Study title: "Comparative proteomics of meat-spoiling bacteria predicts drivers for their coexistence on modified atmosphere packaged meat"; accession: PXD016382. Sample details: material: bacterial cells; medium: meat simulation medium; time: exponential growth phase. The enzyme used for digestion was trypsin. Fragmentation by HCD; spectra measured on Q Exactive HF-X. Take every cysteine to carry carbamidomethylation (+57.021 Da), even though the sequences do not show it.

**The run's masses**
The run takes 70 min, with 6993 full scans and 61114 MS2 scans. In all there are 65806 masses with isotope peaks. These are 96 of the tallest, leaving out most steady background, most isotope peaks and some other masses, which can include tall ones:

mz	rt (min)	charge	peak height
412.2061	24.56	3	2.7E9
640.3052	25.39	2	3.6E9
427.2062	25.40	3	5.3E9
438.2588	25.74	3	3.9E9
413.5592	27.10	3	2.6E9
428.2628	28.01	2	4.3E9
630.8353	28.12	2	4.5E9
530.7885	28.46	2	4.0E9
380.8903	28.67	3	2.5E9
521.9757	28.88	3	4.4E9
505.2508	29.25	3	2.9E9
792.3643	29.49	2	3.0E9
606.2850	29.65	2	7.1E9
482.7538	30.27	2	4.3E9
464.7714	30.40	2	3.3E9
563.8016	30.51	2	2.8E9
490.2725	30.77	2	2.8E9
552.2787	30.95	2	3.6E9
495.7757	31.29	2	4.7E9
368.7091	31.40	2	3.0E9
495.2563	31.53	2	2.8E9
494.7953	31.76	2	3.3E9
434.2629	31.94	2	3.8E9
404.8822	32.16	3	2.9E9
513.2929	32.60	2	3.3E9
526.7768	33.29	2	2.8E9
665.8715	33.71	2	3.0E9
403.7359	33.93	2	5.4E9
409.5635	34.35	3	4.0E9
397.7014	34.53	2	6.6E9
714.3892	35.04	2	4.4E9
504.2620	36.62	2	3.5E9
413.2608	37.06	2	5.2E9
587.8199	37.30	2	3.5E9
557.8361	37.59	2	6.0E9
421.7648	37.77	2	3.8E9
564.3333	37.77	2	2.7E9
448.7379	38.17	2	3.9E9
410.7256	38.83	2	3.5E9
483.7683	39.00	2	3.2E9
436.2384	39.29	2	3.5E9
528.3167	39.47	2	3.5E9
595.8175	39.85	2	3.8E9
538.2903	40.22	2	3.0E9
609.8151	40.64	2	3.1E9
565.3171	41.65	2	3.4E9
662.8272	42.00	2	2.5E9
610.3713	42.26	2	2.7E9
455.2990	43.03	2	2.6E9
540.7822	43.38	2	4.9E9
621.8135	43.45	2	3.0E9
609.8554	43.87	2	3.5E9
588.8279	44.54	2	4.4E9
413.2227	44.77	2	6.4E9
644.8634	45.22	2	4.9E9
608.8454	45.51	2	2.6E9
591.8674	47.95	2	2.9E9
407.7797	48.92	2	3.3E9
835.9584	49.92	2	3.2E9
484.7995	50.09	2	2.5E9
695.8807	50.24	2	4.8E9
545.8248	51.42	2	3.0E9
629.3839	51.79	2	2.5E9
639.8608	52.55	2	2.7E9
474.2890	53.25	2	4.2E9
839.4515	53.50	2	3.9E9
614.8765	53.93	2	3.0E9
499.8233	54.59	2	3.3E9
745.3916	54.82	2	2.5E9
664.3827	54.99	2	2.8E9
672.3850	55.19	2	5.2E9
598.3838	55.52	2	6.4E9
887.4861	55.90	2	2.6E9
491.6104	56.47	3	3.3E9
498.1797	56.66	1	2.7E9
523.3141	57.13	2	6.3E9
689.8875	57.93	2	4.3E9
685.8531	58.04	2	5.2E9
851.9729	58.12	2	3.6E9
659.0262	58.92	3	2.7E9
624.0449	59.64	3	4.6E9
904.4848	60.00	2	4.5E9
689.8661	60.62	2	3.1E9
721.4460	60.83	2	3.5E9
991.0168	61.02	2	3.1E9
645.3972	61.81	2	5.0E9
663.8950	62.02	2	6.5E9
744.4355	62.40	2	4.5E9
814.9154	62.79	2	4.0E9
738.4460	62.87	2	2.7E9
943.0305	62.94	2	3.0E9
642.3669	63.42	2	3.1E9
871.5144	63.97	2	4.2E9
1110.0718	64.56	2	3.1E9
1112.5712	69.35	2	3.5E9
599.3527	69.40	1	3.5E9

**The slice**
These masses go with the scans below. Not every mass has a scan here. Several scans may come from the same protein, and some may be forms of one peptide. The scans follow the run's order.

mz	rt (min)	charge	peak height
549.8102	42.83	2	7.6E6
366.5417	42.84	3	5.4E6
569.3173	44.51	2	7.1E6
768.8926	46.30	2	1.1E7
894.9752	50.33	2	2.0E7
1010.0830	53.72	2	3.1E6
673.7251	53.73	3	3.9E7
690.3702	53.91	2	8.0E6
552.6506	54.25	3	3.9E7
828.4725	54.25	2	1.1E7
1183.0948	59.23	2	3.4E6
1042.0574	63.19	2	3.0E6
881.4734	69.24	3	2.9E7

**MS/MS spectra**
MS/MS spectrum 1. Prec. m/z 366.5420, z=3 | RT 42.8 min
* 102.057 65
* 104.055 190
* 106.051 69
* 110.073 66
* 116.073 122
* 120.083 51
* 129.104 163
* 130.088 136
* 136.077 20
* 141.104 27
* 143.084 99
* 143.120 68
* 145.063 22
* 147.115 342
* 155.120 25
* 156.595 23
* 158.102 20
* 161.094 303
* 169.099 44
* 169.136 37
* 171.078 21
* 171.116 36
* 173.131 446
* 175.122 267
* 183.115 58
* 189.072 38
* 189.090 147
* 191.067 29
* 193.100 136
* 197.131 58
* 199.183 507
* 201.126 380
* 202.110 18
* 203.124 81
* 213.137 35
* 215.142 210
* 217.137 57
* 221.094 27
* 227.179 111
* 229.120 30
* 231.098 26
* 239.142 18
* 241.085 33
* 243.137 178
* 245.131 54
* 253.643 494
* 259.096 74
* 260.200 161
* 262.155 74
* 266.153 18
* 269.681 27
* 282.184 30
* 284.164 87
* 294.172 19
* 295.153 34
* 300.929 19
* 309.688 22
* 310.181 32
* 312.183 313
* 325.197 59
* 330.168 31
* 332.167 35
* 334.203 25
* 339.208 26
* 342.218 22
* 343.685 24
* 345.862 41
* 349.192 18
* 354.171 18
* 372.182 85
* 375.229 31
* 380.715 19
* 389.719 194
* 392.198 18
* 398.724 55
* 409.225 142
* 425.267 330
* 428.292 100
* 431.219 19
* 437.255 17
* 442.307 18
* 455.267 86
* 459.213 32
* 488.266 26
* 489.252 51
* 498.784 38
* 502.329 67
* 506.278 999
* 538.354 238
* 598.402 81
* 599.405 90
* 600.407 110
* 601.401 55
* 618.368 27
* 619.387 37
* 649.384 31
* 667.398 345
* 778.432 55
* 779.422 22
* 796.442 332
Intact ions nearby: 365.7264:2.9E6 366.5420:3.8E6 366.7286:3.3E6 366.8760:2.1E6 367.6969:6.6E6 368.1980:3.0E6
Fragment assignments: 102.06 Imm-E; 110.07 Imm-H; 156.60 y2++; 161.09 a2; 171.08 b2-H2O; 175.12 y1; 189.09 b2; 213.14 y3++; 266.15 y6+++; 269.68 y4++; 284.16 b3-H2O; 294.17 y2-H2O; 295.15 y2-NH3; 312.18 y2; 325.20 y5-H2O++; 330.17 internal SLE; 334.20 y5++; 354.17 internal LEE-H2O; 372.18 internal LEE; 389.72 y6-H2O++; 398.72 y6++; 425.27 y3; 431.22 b4; 455.27 y7++; 459.21 internal SLEE; 498.78 y8++; 538.35 y4; 649.38 y5-H2O; 667.40 y5; 778.43 y6-H2O; 779.42 y6-NH3; 796.44 y6
Putative peptide: TSLEEIIHR (99%)
From: Quaternary amine transport ATP-binding protein (CKN69_11000, A0A2R8A0R0)

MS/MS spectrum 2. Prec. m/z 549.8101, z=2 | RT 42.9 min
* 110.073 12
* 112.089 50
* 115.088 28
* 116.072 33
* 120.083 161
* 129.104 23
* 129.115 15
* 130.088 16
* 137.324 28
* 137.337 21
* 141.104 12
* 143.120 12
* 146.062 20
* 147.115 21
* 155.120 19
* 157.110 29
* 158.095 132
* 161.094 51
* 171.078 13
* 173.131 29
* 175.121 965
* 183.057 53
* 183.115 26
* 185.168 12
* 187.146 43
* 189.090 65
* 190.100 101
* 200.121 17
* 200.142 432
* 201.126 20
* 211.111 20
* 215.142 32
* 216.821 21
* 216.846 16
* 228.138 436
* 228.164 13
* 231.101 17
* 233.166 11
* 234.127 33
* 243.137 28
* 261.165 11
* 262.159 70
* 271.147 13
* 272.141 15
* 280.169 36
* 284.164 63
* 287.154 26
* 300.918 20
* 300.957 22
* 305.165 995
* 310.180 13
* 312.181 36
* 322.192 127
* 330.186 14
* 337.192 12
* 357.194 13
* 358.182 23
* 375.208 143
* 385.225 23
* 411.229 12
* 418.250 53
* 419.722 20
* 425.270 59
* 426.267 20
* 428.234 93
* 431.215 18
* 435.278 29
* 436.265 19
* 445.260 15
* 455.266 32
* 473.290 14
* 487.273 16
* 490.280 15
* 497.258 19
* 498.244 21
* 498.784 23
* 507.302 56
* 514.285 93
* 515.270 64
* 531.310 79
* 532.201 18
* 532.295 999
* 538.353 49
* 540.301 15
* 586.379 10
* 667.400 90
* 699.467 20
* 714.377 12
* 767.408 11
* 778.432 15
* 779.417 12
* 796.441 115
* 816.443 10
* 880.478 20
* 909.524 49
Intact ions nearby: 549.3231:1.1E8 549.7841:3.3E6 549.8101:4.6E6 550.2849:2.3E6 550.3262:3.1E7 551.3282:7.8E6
Fragment assignments: 110.07 Imm-H; 112.09 Imm-R-NH3; 129.12 Imm-R; 157.11 y1-H2O; 158.10 y1-NH3; 161.09 a2; 171.08 b2-H2O; 175.12 y1; 189.09 b2; 261.17 y4-NH3++; 284.16 b3-H2O; 312.18 y2; 425.27 y3; 431.22 b4; 455.27 y7++; 498.78 y8++; 538.35 y4; 540.30 precursor-H2O++; 667.40 y5; 778.43 y6-H2O; 779.42 y6-NH3; 796.44 y6; 909.52 y7
Putative peptide: TSLEEIIHR picked at isotope +1 (99%)
From: Quaternary amine transport ATP-binding protein (CKN69_11000, A0A2R8A0R0)

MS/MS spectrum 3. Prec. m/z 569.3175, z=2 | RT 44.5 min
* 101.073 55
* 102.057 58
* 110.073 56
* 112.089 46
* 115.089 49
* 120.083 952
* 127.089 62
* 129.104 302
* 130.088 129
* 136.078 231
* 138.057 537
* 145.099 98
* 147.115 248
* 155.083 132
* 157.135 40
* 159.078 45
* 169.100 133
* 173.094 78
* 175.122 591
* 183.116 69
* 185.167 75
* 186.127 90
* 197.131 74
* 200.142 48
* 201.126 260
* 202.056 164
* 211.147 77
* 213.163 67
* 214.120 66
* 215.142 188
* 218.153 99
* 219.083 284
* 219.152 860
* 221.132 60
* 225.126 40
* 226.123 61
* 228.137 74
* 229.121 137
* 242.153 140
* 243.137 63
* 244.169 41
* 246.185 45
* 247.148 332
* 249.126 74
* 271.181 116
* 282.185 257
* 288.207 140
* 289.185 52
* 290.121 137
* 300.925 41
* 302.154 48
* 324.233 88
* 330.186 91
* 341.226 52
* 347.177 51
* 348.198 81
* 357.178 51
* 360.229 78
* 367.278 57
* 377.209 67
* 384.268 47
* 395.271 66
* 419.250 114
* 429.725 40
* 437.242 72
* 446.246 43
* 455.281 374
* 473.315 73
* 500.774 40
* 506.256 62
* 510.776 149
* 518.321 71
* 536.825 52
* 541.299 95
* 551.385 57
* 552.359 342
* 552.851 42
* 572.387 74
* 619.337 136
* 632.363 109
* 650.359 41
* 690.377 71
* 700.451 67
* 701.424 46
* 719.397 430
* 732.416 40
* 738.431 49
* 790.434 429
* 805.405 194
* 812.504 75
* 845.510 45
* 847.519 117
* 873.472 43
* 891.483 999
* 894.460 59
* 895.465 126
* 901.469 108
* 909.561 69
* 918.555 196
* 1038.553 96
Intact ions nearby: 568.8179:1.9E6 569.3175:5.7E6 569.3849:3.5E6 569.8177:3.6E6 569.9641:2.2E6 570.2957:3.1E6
Fragment assignments: 112.09 Imm-R-NH3; 120.08 Imm-F; 145.10 internal TA-CO; 155.08 internal TA-H2O; 159.08 internal AS; 173.09 internal TA; 175.12 y1; 186.13 internal NV-CO; 214.12 internal NV; 219.15 a2; 221.13 internal FT-CO; 247.15 b2; 249.13 internal FT; 271.18 y2-NH3; 288.21 y2; 330.19 b3-H2O; 348.20 b3; 419.25 y3; 437.24 y8-H2O++; 446.25 y8++; 510.78 y9-H2O++; 518.32 y4; 632.36 y5; 719.40 y6; 790.43 y7; 873.47 y8-H2O; 891.48 y8; 1038.55 y9
Putative peptide: VFTASNVMIR (99%)
From: Quaternary amine transport ATP-binding protein (CKN69_11000, A0A2R8A0R0)

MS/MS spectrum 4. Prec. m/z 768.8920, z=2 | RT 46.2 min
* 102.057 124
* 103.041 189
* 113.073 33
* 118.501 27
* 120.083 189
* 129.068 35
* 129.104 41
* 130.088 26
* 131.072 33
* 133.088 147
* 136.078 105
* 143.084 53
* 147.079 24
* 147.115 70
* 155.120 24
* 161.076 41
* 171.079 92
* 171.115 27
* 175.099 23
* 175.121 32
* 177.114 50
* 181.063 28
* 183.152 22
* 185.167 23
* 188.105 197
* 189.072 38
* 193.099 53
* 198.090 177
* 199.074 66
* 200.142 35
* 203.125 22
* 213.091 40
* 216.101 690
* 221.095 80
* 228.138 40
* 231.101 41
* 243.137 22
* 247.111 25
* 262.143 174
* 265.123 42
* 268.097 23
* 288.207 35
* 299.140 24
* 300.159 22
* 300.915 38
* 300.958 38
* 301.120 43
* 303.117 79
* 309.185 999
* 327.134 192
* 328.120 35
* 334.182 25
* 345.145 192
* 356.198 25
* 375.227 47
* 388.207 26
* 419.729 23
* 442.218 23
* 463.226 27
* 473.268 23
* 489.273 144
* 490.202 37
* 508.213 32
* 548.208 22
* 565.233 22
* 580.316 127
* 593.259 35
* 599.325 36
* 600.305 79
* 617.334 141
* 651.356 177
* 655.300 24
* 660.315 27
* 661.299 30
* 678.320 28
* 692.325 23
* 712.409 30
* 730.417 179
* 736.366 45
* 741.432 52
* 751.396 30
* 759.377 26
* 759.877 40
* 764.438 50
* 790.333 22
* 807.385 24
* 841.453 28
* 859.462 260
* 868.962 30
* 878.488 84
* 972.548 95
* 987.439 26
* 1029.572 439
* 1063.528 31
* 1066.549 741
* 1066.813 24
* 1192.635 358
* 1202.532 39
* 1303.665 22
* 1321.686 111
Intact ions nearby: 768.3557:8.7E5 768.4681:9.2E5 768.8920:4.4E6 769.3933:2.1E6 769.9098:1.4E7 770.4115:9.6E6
Fragment assignments: 102.06 Imm-E; 129.10 y1-H2O; 130.09 y1-NH3; 136.08 Imm-Y; 147.12 y1; 171.12 internal GL; 188.11 a2; 193.10 internal YG-CO; 198.09 b2-H2O; 199.07 b2-NH3; 200.14 internal NI-CO; 213.09 internal TE-H2O; 216.10 b2; 221.10 internal YG; 228.14 internal NI; 231.10 internal TE; 243.14 internal LE; 262.14 y2; 300.16 internal GLE; 327.13 b3-H2O; 328.12 b3-NH3; 334.18 internal YGL; 345.15 b3; 356.20 internal IQN; 375.23 y3; 463.23 internal EYGL; 489.27 y4; 490.20 b4-H2O; 508.21 b4; 548.21 b5-NH3; 565.23 b5; 599.33 y5-H2O; 600.31 y5-NH3; 617.33 y5; 678.32 b6; 712.41 y6-H2O; 730.42 y6; 790.33 b7-NH3; 841.45 y7-H2O; 859.46 y7; 972.55 y8; 1029.57 y9; 1192.64 y10; 1303.67 y11-H2O; 1321.69 y11
Putative peptide: NTEYGLEIQNIDK (99%)
From: Quaternary amine transport ATP-binding protein (CKN69_11000, A0A2R8A0R0)

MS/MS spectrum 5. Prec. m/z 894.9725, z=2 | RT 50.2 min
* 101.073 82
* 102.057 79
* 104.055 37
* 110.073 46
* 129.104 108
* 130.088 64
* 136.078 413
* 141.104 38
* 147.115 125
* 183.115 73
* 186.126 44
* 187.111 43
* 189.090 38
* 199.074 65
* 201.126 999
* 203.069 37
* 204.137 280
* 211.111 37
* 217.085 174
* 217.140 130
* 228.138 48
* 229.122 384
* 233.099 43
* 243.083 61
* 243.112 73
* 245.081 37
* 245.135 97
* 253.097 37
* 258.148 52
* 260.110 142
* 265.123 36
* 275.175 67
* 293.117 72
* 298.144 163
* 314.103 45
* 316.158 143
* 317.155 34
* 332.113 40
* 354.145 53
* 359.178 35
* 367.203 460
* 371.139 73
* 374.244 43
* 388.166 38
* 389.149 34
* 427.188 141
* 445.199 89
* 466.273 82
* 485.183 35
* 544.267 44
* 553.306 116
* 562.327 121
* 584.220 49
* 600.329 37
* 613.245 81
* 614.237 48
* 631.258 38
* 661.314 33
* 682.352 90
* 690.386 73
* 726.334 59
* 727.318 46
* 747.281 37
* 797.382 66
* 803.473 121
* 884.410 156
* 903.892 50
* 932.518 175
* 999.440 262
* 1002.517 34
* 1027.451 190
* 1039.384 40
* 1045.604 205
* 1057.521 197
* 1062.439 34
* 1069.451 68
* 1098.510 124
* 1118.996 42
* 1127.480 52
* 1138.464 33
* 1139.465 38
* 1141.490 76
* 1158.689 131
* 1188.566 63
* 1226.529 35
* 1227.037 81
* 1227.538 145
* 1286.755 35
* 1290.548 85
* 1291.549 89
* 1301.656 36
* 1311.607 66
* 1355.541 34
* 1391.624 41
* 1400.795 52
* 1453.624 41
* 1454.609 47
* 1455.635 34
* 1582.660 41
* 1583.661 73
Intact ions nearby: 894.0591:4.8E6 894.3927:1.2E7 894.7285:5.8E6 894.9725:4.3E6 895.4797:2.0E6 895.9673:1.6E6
Fragment assignments: 101.07 Imm-Q; 102.06 a1; 104.06 Imm-M; 129.10 y1-H2O; 130.09 y1-NH3; 147.12 y1; 233.10 a2; 243.08 b2-H2O; 258.15 y2-NH3; 275.18 y2; 374.24 y3; 485.18 b4-H2O; 562.33 y5; 613.25 b5-H2O; 614.24 b5-NH3; 631.26 b5; 690.39 y6; 726.33 b6-H2O; 727.32 b6-NH3; 803.47 y7; 932.52 y8; 1045.60 y9; 1158.69 y10; 1286.76 y11; 1400.80 y12
Putative peptide: EMQNQLLELQSTVQK (99%)
From: Quaternary amine transport ATP-binding protein (CKN69_11000, A0A2R8A0R0)

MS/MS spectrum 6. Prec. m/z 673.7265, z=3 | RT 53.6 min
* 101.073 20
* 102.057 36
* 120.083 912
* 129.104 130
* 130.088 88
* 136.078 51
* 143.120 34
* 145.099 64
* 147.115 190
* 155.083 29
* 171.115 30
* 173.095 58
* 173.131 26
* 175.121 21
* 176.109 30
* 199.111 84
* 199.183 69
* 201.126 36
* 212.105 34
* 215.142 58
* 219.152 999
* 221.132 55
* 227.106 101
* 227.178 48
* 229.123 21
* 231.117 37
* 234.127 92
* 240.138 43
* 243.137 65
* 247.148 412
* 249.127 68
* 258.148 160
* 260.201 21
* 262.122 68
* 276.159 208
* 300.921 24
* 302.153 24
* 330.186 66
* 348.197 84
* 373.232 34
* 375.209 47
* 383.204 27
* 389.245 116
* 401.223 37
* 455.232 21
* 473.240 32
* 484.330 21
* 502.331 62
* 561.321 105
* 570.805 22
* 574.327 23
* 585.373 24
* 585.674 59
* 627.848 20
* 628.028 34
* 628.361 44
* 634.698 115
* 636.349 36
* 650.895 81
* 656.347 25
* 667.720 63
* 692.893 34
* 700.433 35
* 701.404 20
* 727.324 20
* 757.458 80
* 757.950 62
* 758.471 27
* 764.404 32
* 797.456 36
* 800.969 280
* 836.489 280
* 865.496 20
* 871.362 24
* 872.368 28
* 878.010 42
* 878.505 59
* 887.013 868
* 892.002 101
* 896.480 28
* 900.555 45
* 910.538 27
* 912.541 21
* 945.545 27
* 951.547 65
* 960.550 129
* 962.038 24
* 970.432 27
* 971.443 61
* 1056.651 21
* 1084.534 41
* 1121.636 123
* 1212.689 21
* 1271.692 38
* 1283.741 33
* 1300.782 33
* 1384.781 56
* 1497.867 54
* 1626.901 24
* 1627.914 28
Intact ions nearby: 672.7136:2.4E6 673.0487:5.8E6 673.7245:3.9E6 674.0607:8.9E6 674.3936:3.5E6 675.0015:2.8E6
Compared with scan 3, the neutral mass is about 881.54 Da heavier. Recurring here: that scan's b2 and b3. Moved by the same mass, divided by the ion's charge: that scan's y1 to 1056.65 (y9 here), y3 to 1300.78 (y11 here), y8++ to 887.01 (y16++ here).
Fragment assignments: 102.06 Imm-E; 120.08 Imm-F; 129.10 y1-H2O; 130.09 y1-NH3; 145.10 internal TA-CO; 147.12 y1; 155.08 internal TA-H2O; 173.10 internal TA; 199.18 internal IL-CO; 215.14 internal TI; 219.15 a2; 221.13 internal FT-CO; 227.18 internal IL; 231.12 internal FT-H2O; 243.14 internal IE; 247.15 b2; 249.13 internal FT; 258.15 y2-H2O; 276.16 y2; 330.19 b3-H2O; 348.20 b3; 389.25 y3; 401.22 b4-H2O; 502.33 y4; 585.37 y10++; 650.90 y11++; 667.72 precursor-H2O+++; 700.43 y12++; 757.46 y13++; 800.97 y14++; 836.49 y15++; 878.01 y16-H2O++; 878.51 y16-NH3++; 887.01 y16++; 900.56 y8; 951.55 y17-H2O++; 960.55 y17++; 1056.65 y9; 1300.78 y11
Putative peptide: VFTASNVMIRPSTILIEK (99%)
From: Quaternary amine transport ATP-binding protein (CKN69_11000, A0A2R8A0R0)

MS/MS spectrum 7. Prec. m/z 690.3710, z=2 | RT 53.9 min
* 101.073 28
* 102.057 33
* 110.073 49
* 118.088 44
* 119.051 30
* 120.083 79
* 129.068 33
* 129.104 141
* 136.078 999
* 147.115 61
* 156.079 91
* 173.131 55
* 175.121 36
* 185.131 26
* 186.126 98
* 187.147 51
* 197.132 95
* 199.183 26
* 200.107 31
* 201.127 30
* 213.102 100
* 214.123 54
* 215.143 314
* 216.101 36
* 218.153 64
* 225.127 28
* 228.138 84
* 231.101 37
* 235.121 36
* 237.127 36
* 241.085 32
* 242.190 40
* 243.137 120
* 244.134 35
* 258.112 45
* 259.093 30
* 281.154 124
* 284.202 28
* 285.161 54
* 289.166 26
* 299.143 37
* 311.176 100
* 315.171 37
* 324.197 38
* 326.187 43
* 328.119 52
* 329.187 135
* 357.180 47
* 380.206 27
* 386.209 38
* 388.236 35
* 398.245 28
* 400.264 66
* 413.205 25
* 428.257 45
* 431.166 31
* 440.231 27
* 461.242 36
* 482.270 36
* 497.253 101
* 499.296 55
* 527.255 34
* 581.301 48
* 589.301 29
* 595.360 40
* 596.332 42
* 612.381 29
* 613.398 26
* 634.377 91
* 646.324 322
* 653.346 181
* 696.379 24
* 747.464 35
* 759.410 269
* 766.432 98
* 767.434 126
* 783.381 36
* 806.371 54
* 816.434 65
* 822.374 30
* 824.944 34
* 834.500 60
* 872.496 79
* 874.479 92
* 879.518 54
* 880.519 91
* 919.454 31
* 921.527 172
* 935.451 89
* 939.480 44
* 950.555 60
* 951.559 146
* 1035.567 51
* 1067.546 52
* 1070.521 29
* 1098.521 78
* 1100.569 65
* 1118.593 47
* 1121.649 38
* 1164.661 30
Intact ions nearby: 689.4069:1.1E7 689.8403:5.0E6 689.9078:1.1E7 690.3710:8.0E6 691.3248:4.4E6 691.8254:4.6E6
Fragment assignments: 102.06 a1; 120.08 Imm-F; 175.12 y1; 231.10 a2; 241.09 b2-H2O; 259.09 b2; 289.17 y2; 328.12 b3-H2O; 388.24 y3; 634.38 y5; 747.46 y6; 834.50 y7; 921.53 y8; 1121.65 y10
Putative peptide: EESISSIFVVNR (90%)
From: Quaternary amine transport ATP-binding protein (CKN69_11000, A0A2R8A0R0)

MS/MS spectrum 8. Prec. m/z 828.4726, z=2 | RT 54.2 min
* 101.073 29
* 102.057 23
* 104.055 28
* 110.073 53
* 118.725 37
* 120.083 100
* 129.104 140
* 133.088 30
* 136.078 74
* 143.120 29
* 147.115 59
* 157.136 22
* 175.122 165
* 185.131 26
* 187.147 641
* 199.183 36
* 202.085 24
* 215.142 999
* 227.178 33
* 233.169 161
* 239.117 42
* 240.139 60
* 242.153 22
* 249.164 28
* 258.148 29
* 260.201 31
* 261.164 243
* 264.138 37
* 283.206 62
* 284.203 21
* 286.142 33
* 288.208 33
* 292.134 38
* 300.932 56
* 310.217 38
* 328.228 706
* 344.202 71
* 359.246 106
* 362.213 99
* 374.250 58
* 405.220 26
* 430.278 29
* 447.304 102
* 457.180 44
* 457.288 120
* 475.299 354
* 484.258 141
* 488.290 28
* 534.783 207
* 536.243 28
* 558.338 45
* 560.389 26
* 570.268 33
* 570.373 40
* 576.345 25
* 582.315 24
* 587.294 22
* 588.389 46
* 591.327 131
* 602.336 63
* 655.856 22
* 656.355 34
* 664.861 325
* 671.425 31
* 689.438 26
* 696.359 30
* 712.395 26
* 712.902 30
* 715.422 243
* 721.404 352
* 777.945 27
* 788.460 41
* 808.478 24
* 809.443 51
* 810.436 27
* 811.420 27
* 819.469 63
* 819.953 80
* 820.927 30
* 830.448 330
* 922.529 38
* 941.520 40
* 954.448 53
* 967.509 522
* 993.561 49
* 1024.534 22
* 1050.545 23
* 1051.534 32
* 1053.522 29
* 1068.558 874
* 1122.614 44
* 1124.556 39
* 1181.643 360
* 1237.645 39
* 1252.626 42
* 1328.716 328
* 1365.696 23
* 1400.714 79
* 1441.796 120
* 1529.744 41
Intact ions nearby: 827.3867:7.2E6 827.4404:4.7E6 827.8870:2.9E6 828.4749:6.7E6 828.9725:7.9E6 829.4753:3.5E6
Fragment assignments: 102.06 Imm-E; 110.07 Imm-H; 120.08 Imm-F; 157.14 internal AL-CO; 175.12 y1; 185.13 internal AL; 187.15 a2; 199.18 internal II-CO; 215.14 b2; 227.18 internal II; 233.17 internal IF-CO; 239.12 internal TH; 261.16 internal IF; 288.21 y2; 310.22 b3-H2O; 328.23 b3; 344.20 internal FIT-H2O; 359.25 y3; 362.21 internal FIT; 374.25 internal IIF; 447.30 a4; 457.29 b4-H2O; 475.30 b4; 484.26 y8++; 488.29 y4; 534.78 y9++; 560.39 a5; 570.37 b5-H2O; 582.32 y10-H2O++; 588.39 b5; 591.33 y10++; 602.34 y5; 655.86 y11-H2O++; 656.36 y11-H2O++ M+1; 664.86 y11++; 671.43 b6-H2O; 689.44 b6; 712.40 y12-H2O++; 712.90 y12-H2O++ M+1; 715.42 y6; 721.40 y12++; 777.95 y13++; 808.48 b7-H2O; 819.47 precursor-H2O++; 819.95 precursor-NH3++; 830.45 y7; 941.52 b8; 967.51 y8; 1050.55 y9-H2O; 1051.53 y9-NH3; 1068.56 y9; 1181.64 y10; 1328.72 y11; 1441.80 y12
Putative peptide: TIIFITHDLNEALR (99%)
From: Quaternary amine transport ATP-binding protein (CKN69_11000, A0A2R8A0R0)

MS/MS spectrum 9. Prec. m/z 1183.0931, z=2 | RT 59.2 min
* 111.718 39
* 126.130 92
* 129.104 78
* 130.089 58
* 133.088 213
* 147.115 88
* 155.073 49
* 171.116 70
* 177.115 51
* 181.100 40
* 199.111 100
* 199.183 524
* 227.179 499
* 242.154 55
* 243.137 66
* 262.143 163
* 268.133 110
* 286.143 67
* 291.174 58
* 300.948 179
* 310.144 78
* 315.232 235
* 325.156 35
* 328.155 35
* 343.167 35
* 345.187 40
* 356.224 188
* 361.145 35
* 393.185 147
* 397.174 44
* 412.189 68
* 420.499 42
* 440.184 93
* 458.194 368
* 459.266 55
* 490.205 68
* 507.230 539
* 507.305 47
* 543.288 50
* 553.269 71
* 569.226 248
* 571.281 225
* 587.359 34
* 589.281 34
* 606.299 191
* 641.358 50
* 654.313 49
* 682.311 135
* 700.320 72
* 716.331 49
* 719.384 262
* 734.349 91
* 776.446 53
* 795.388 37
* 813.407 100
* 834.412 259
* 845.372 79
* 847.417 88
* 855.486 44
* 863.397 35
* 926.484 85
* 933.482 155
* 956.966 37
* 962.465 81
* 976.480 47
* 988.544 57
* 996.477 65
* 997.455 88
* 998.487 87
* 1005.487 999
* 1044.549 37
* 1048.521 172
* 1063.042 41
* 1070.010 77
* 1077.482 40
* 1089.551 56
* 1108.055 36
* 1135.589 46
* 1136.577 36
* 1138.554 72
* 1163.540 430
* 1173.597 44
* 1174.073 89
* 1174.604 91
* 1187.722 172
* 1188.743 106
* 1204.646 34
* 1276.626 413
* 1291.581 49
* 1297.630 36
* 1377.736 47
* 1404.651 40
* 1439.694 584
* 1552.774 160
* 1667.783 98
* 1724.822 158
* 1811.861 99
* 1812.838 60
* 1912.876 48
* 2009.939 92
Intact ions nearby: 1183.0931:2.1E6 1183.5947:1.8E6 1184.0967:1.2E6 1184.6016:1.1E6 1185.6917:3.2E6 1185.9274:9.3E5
Fragment assignments: 129.10 y1-H2O; 130.09 y1-NH3; 147.12 y1; 171.12 internal PT-CO; 181.10 internal PT-H2O; 199.11 internal PT; 199.18 a2; 227.18 b2; 243.14 internal IE; 262.14 y2; 268.13 internal PTS-H2O; 286.14 internal PTS; 310.14 internal EPT-H2O; 328.16 internal EPT; 343.17 internal PTSG; 356.22 b3; 393.19 y3; 458.19 internal PTSGD; 490.21 y4-NH3; 507.23 y4; 571.28 internal PTSGDI; 606.30 y5; 641.36 b6; 719.38 y6; 813.41 b8; 834.41 y7; 926.48 b9; 933.48 y8; 956.97 y17++; 996.48 y18-H2O++; 1005.49 y18++; 1048.52 y9; 1070.01 y19++; 1089.55 b10; 1163.54 y10; 1276.63 y11; 1439.69 y12; 1552.77 y13; 1724.82 y15; 1811.86 y16
Putative peptide: LIEPTSGDIYLDDVDLVNMDK (99%)
From: Quaternary amine transport ATP-binding protein (CKN69_11000, A0A2R8A0R0)

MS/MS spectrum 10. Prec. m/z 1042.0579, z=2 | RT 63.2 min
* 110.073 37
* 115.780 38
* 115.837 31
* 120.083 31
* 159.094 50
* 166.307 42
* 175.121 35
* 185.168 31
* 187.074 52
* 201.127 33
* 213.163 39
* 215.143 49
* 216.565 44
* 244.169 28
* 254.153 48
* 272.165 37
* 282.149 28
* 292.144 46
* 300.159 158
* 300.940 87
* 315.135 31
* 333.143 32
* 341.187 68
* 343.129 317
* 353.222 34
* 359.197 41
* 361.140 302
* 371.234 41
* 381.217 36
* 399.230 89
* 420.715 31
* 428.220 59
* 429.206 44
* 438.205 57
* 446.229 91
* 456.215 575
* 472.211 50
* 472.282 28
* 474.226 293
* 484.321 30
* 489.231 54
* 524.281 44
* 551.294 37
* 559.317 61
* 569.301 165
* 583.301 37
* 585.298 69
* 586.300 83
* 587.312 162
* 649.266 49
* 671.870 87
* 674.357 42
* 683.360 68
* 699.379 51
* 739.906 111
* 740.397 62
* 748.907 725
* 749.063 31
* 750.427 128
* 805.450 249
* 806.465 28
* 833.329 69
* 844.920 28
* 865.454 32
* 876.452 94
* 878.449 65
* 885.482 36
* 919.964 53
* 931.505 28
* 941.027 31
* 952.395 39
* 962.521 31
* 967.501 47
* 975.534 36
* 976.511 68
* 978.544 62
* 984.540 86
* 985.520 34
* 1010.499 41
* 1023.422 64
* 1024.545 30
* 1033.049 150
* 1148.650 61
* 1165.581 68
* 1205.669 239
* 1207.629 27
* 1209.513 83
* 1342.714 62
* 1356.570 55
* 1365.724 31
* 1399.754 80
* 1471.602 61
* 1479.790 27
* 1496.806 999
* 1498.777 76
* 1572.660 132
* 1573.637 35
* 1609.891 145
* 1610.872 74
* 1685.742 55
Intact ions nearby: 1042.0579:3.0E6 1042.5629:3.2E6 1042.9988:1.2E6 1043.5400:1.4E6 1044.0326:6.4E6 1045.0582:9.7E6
Fragment assignments: 110.07 Imm-H; 120.08 Imm-F; 201.13 internal SL; 215.14 internal TI; 254.15 internal GTI-H2O; 272.17 internal GTI; 292.14 internal PGH; 333.14 a4; 343.13 b4-H2O; 359.20 internal SGTI; 361.14 b4; 399.23 internal GILD; 446.23 a5; 456.22 b5-H2O; 474.23 b5; 559.32 a6; 569.30 b6-H2O; 587.31 b6; 671.87 y12++; 739.91 y14-H2O++; 740.40 y14-NH3++; 748.91 y14++; 750.43 y6; 805.45 y15++; 865.45 y7; 876.45 b17++; 878.45 b9; 919.96 b18++; 941.03 y18++; 967.50 b19-H2O++; 975.53 y19-H2O++; 976.51 b19++; 978.54 y8; 984.54 y19++; 1033.05 precursor-H2O++; 1148.65 y10; 1205.67 y11; 1399.75 y13; 1479.79 y14-NH3; 1496.81 y14; 1609.89 y15
Putative peptide: DSGTILPGHGGILDRFDSLL (99%)
From: Phosphatidate cytidylyltransferase (CKN69_09435, A0A7Z8CYV2)

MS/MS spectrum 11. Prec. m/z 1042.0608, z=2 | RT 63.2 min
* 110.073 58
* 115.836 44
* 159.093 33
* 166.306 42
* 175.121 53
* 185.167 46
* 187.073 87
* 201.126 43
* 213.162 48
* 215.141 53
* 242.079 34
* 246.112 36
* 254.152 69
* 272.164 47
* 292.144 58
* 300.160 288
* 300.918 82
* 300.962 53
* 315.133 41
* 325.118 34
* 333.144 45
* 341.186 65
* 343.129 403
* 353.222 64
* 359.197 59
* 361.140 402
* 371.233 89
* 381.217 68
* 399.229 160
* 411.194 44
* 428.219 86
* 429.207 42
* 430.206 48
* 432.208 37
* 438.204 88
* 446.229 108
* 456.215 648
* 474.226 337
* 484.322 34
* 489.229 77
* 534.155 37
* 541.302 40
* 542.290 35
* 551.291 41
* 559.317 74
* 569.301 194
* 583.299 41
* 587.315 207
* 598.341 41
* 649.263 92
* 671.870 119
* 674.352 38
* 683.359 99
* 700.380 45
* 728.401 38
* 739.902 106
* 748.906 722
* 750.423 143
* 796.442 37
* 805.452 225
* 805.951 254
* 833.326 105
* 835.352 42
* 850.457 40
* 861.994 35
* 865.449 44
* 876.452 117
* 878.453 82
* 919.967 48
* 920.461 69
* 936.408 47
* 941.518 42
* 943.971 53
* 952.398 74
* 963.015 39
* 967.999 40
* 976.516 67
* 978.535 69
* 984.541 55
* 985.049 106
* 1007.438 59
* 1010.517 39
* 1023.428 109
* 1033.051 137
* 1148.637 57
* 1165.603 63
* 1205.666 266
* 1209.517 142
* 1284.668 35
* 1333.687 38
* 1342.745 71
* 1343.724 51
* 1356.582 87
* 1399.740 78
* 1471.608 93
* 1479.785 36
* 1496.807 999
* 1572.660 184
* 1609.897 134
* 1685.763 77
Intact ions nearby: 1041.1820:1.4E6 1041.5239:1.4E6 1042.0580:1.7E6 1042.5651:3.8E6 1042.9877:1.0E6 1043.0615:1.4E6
Same precursor as scan 10 and at about the same time. Shared peaks include scan 10's y11, y12++, y13, y14, y14++, y15, y15++ and y19++.
Fragment assignments: 110.07 Imm-H; 201.13 internal SL; 215.14 internal TI; 242.08 b3-H2O; 246.11 internal SGT; 254.15 internal GTI-H2O; 272.16 internal GTI; 292.14 internal PGH; 333.14 a4; 343.13 b4-H2O; 359.20 internal SGTI; 361.14 b4; 399.23 internal GILD; 446.23 a5; 456.22 b5-H2O; 474.23 b5; 559.32 a6; 569.30 b6-H2O; 587.32 b6; 671.87 y12++; 700.38 y13++; 739.90 y14-H2O++; 748.91 y14++; 750.42 y6; 796.44 y15-H2O++; 805.45 y15++; 805.95 y15++ M+1; 850.46 a9; 861.99 y16++; 865.45 y7; 876.45 b17++; 878.45 b9; 919.97 b18++; 920.46 b18++ M+1; 968.00 b19-NH3++; 976.52 b19++; 978.54 y8; 984.54 y19++; 985.05 y19++ M+1; 1033.05 precursor-H2O++; 1148.64 y10; 1205.67 y11; 1333.69 b14; 1342.75 y12; 1399.74 y13; 1479.79 y14-NH3; 1496.81 y14; 1609.90 y15
Putative peptide: DSGTILPGHGGILDRFDSLL (99%)
From: Phosphatidate cytidylyltransferase (CKN69_09435, A0A7Z8CYV2)

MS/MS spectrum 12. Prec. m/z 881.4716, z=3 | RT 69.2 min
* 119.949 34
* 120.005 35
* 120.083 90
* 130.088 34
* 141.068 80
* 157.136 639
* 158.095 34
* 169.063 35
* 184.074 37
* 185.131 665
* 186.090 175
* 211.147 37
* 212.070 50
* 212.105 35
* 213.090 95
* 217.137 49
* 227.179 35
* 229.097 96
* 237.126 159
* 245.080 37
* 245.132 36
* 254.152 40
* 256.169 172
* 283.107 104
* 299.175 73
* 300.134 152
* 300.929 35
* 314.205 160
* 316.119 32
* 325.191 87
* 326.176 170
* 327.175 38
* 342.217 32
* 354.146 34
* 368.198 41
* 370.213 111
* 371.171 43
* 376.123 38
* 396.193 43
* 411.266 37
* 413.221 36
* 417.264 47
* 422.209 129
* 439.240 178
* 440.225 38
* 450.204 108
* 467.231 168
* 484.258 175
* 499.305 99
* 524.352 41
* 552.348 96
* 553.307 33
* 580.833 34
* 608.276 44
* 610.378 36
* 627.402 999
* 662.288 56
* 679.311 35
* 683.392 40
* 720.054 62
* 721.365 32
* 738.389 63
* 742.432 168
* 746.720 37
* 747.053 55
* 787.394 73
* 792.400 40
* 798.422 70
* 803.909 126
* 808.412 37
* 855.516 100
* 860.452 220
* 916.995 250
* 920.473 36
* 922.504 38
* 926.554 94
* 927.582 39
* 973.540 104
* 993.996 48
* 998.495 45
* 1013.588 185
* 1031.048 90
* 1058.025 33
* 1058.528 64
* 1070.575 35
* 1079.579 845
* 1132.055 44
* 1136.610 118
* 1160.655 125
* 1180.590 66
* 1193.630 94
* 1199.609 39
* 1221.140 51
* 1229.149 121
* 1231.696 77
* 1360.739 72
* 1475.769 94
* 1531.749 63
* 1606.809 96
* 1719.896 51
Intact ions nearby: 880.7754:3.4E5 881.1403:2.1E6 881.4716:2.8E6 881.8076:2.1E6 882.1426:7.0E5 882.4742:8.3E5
Fragment assignments: 120.08 Imm-F; 130.09 y1-NH3; 157.14 a2; 158.10 internal AN-CO; 185.13 b2; 186.09 internal AN; 211.15 internal PL; 212.11 internal NP; 213.09 internal PD; 227.18 internal IL; 229.10 internal NN; 245.08 internal DE; 256.17 b3; 299.18 internal LAN; 300.13 internal ANN; 314.21 y5++; 316.12 internal DEA; 325.19 internal PLN; 326.18 internal PDI; 342.22 a4; 370.21 b4; 376.12 internal MDE; 413.22 internal LANN; 417.26 y3; 467.23 b5-NH3; 484.26 b5; 552.35 internal PDILL; 580.83 y10++; 610.38 y5-NH3; 627.40 y5; 679.31 b7-NH3; 683.39 internal PDILLM; 738.39 y13++; 742.43 y6; 792.40 b8-NH3; 803.91 y14++; 855.52 y7; 860.45 y15++; 917.00 y16++; 922.50 b9; 926.55 y8; 973.54 y17++; 1013.59 y9; 1031.05 y18++; 1070.58 y19-H2O++; 1079.58 y19++; 1136.61 y20++; 1160.66 y10; 1193.63 y21++; 1229.15 y22++; 1231.70 y11; 1360.74 y12; 1475.77 y13; 1606.81 y14; 1719.90 y15
Putative peptide: ALANNPDILLMDEAFSALDPLNRK picked at isotope +1 (99%)
From: Quaternary amine transport ATP-binding protein (CKN69_11000, A0A2R8A0R0)

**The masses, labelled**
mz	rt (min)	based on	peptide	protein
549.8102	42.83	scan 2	TSLEEIIHR picked at isotope +1	Quaternary amine transport ATP-binding protein (A0A2R8A0R0)
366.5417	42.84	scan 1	TSLEEIIHR	Quaternary amine transport ATP-binding protein (A0A2R8A0R0)
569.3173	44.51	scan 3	VFTASNVMIR	Quaternary amine transport ATP-binding protein (A0A2R8A0R0)
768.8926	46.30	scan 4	NTEYGLEIQNIDK	Quaternary amine transport ATP-binding protein (A0A2R8A0R0)
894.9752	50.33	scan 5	EMQNQLLELQSTVQK	Quaternary amine transport ATP-binding protein (A0A2R8A0R0)
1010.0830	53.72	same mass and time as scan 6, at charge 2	VFTASNVMIRPSTILIEK	Quaternary amine transport ATP-binding protein (A0A2R8A0R0)
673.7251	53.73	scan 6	VFTASNVMIRPSTILIEK	Quaternary amine transport ATP-binding protein (A0A2R8A0R0)
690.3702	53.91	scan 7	EESISSIFVVNR	Quaternary amine transport ATP-binding protein (A0A2R8A0R0)
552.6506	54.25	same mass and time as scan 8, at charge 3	TIIFITHDLNEALR	Quaternary amine transport ATP-binding protein (A0A2R8A0R0)
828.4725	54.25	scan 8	TIIFITHDLNEALR	Quaternary amine transport ATP-binding protein (A0A2R8A0R0)
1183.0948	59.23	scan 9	LIEPTSGDIYLDDVDLVNMDK	Quaternary amine transport ATP-binding protein (A0A2R8A0R0)
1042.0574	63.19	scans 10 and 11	DSGTILPGHGGILDRFDSLL	Phosphatidate cytidylyltransferase (A0A7Z8CYV2)
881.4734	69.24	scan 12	ALANNPDILLMDEAFSALDPLNRK picked at isotope +1	Quaternary amine transport ATP-binding protein (A0A2R8A0R0)

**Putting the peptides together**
- Scans 1, 2, 3, 4, 5, 6, 7, 8, 9 and 12: 9 peptides of Quaternary amine transport ATP-binding protein (CKN69_11000, A0A2R8A0R0). These scans cover residues 76-96, 125-137, 177-229, 272-289, 301-312 and 334-342 of its 397 residues.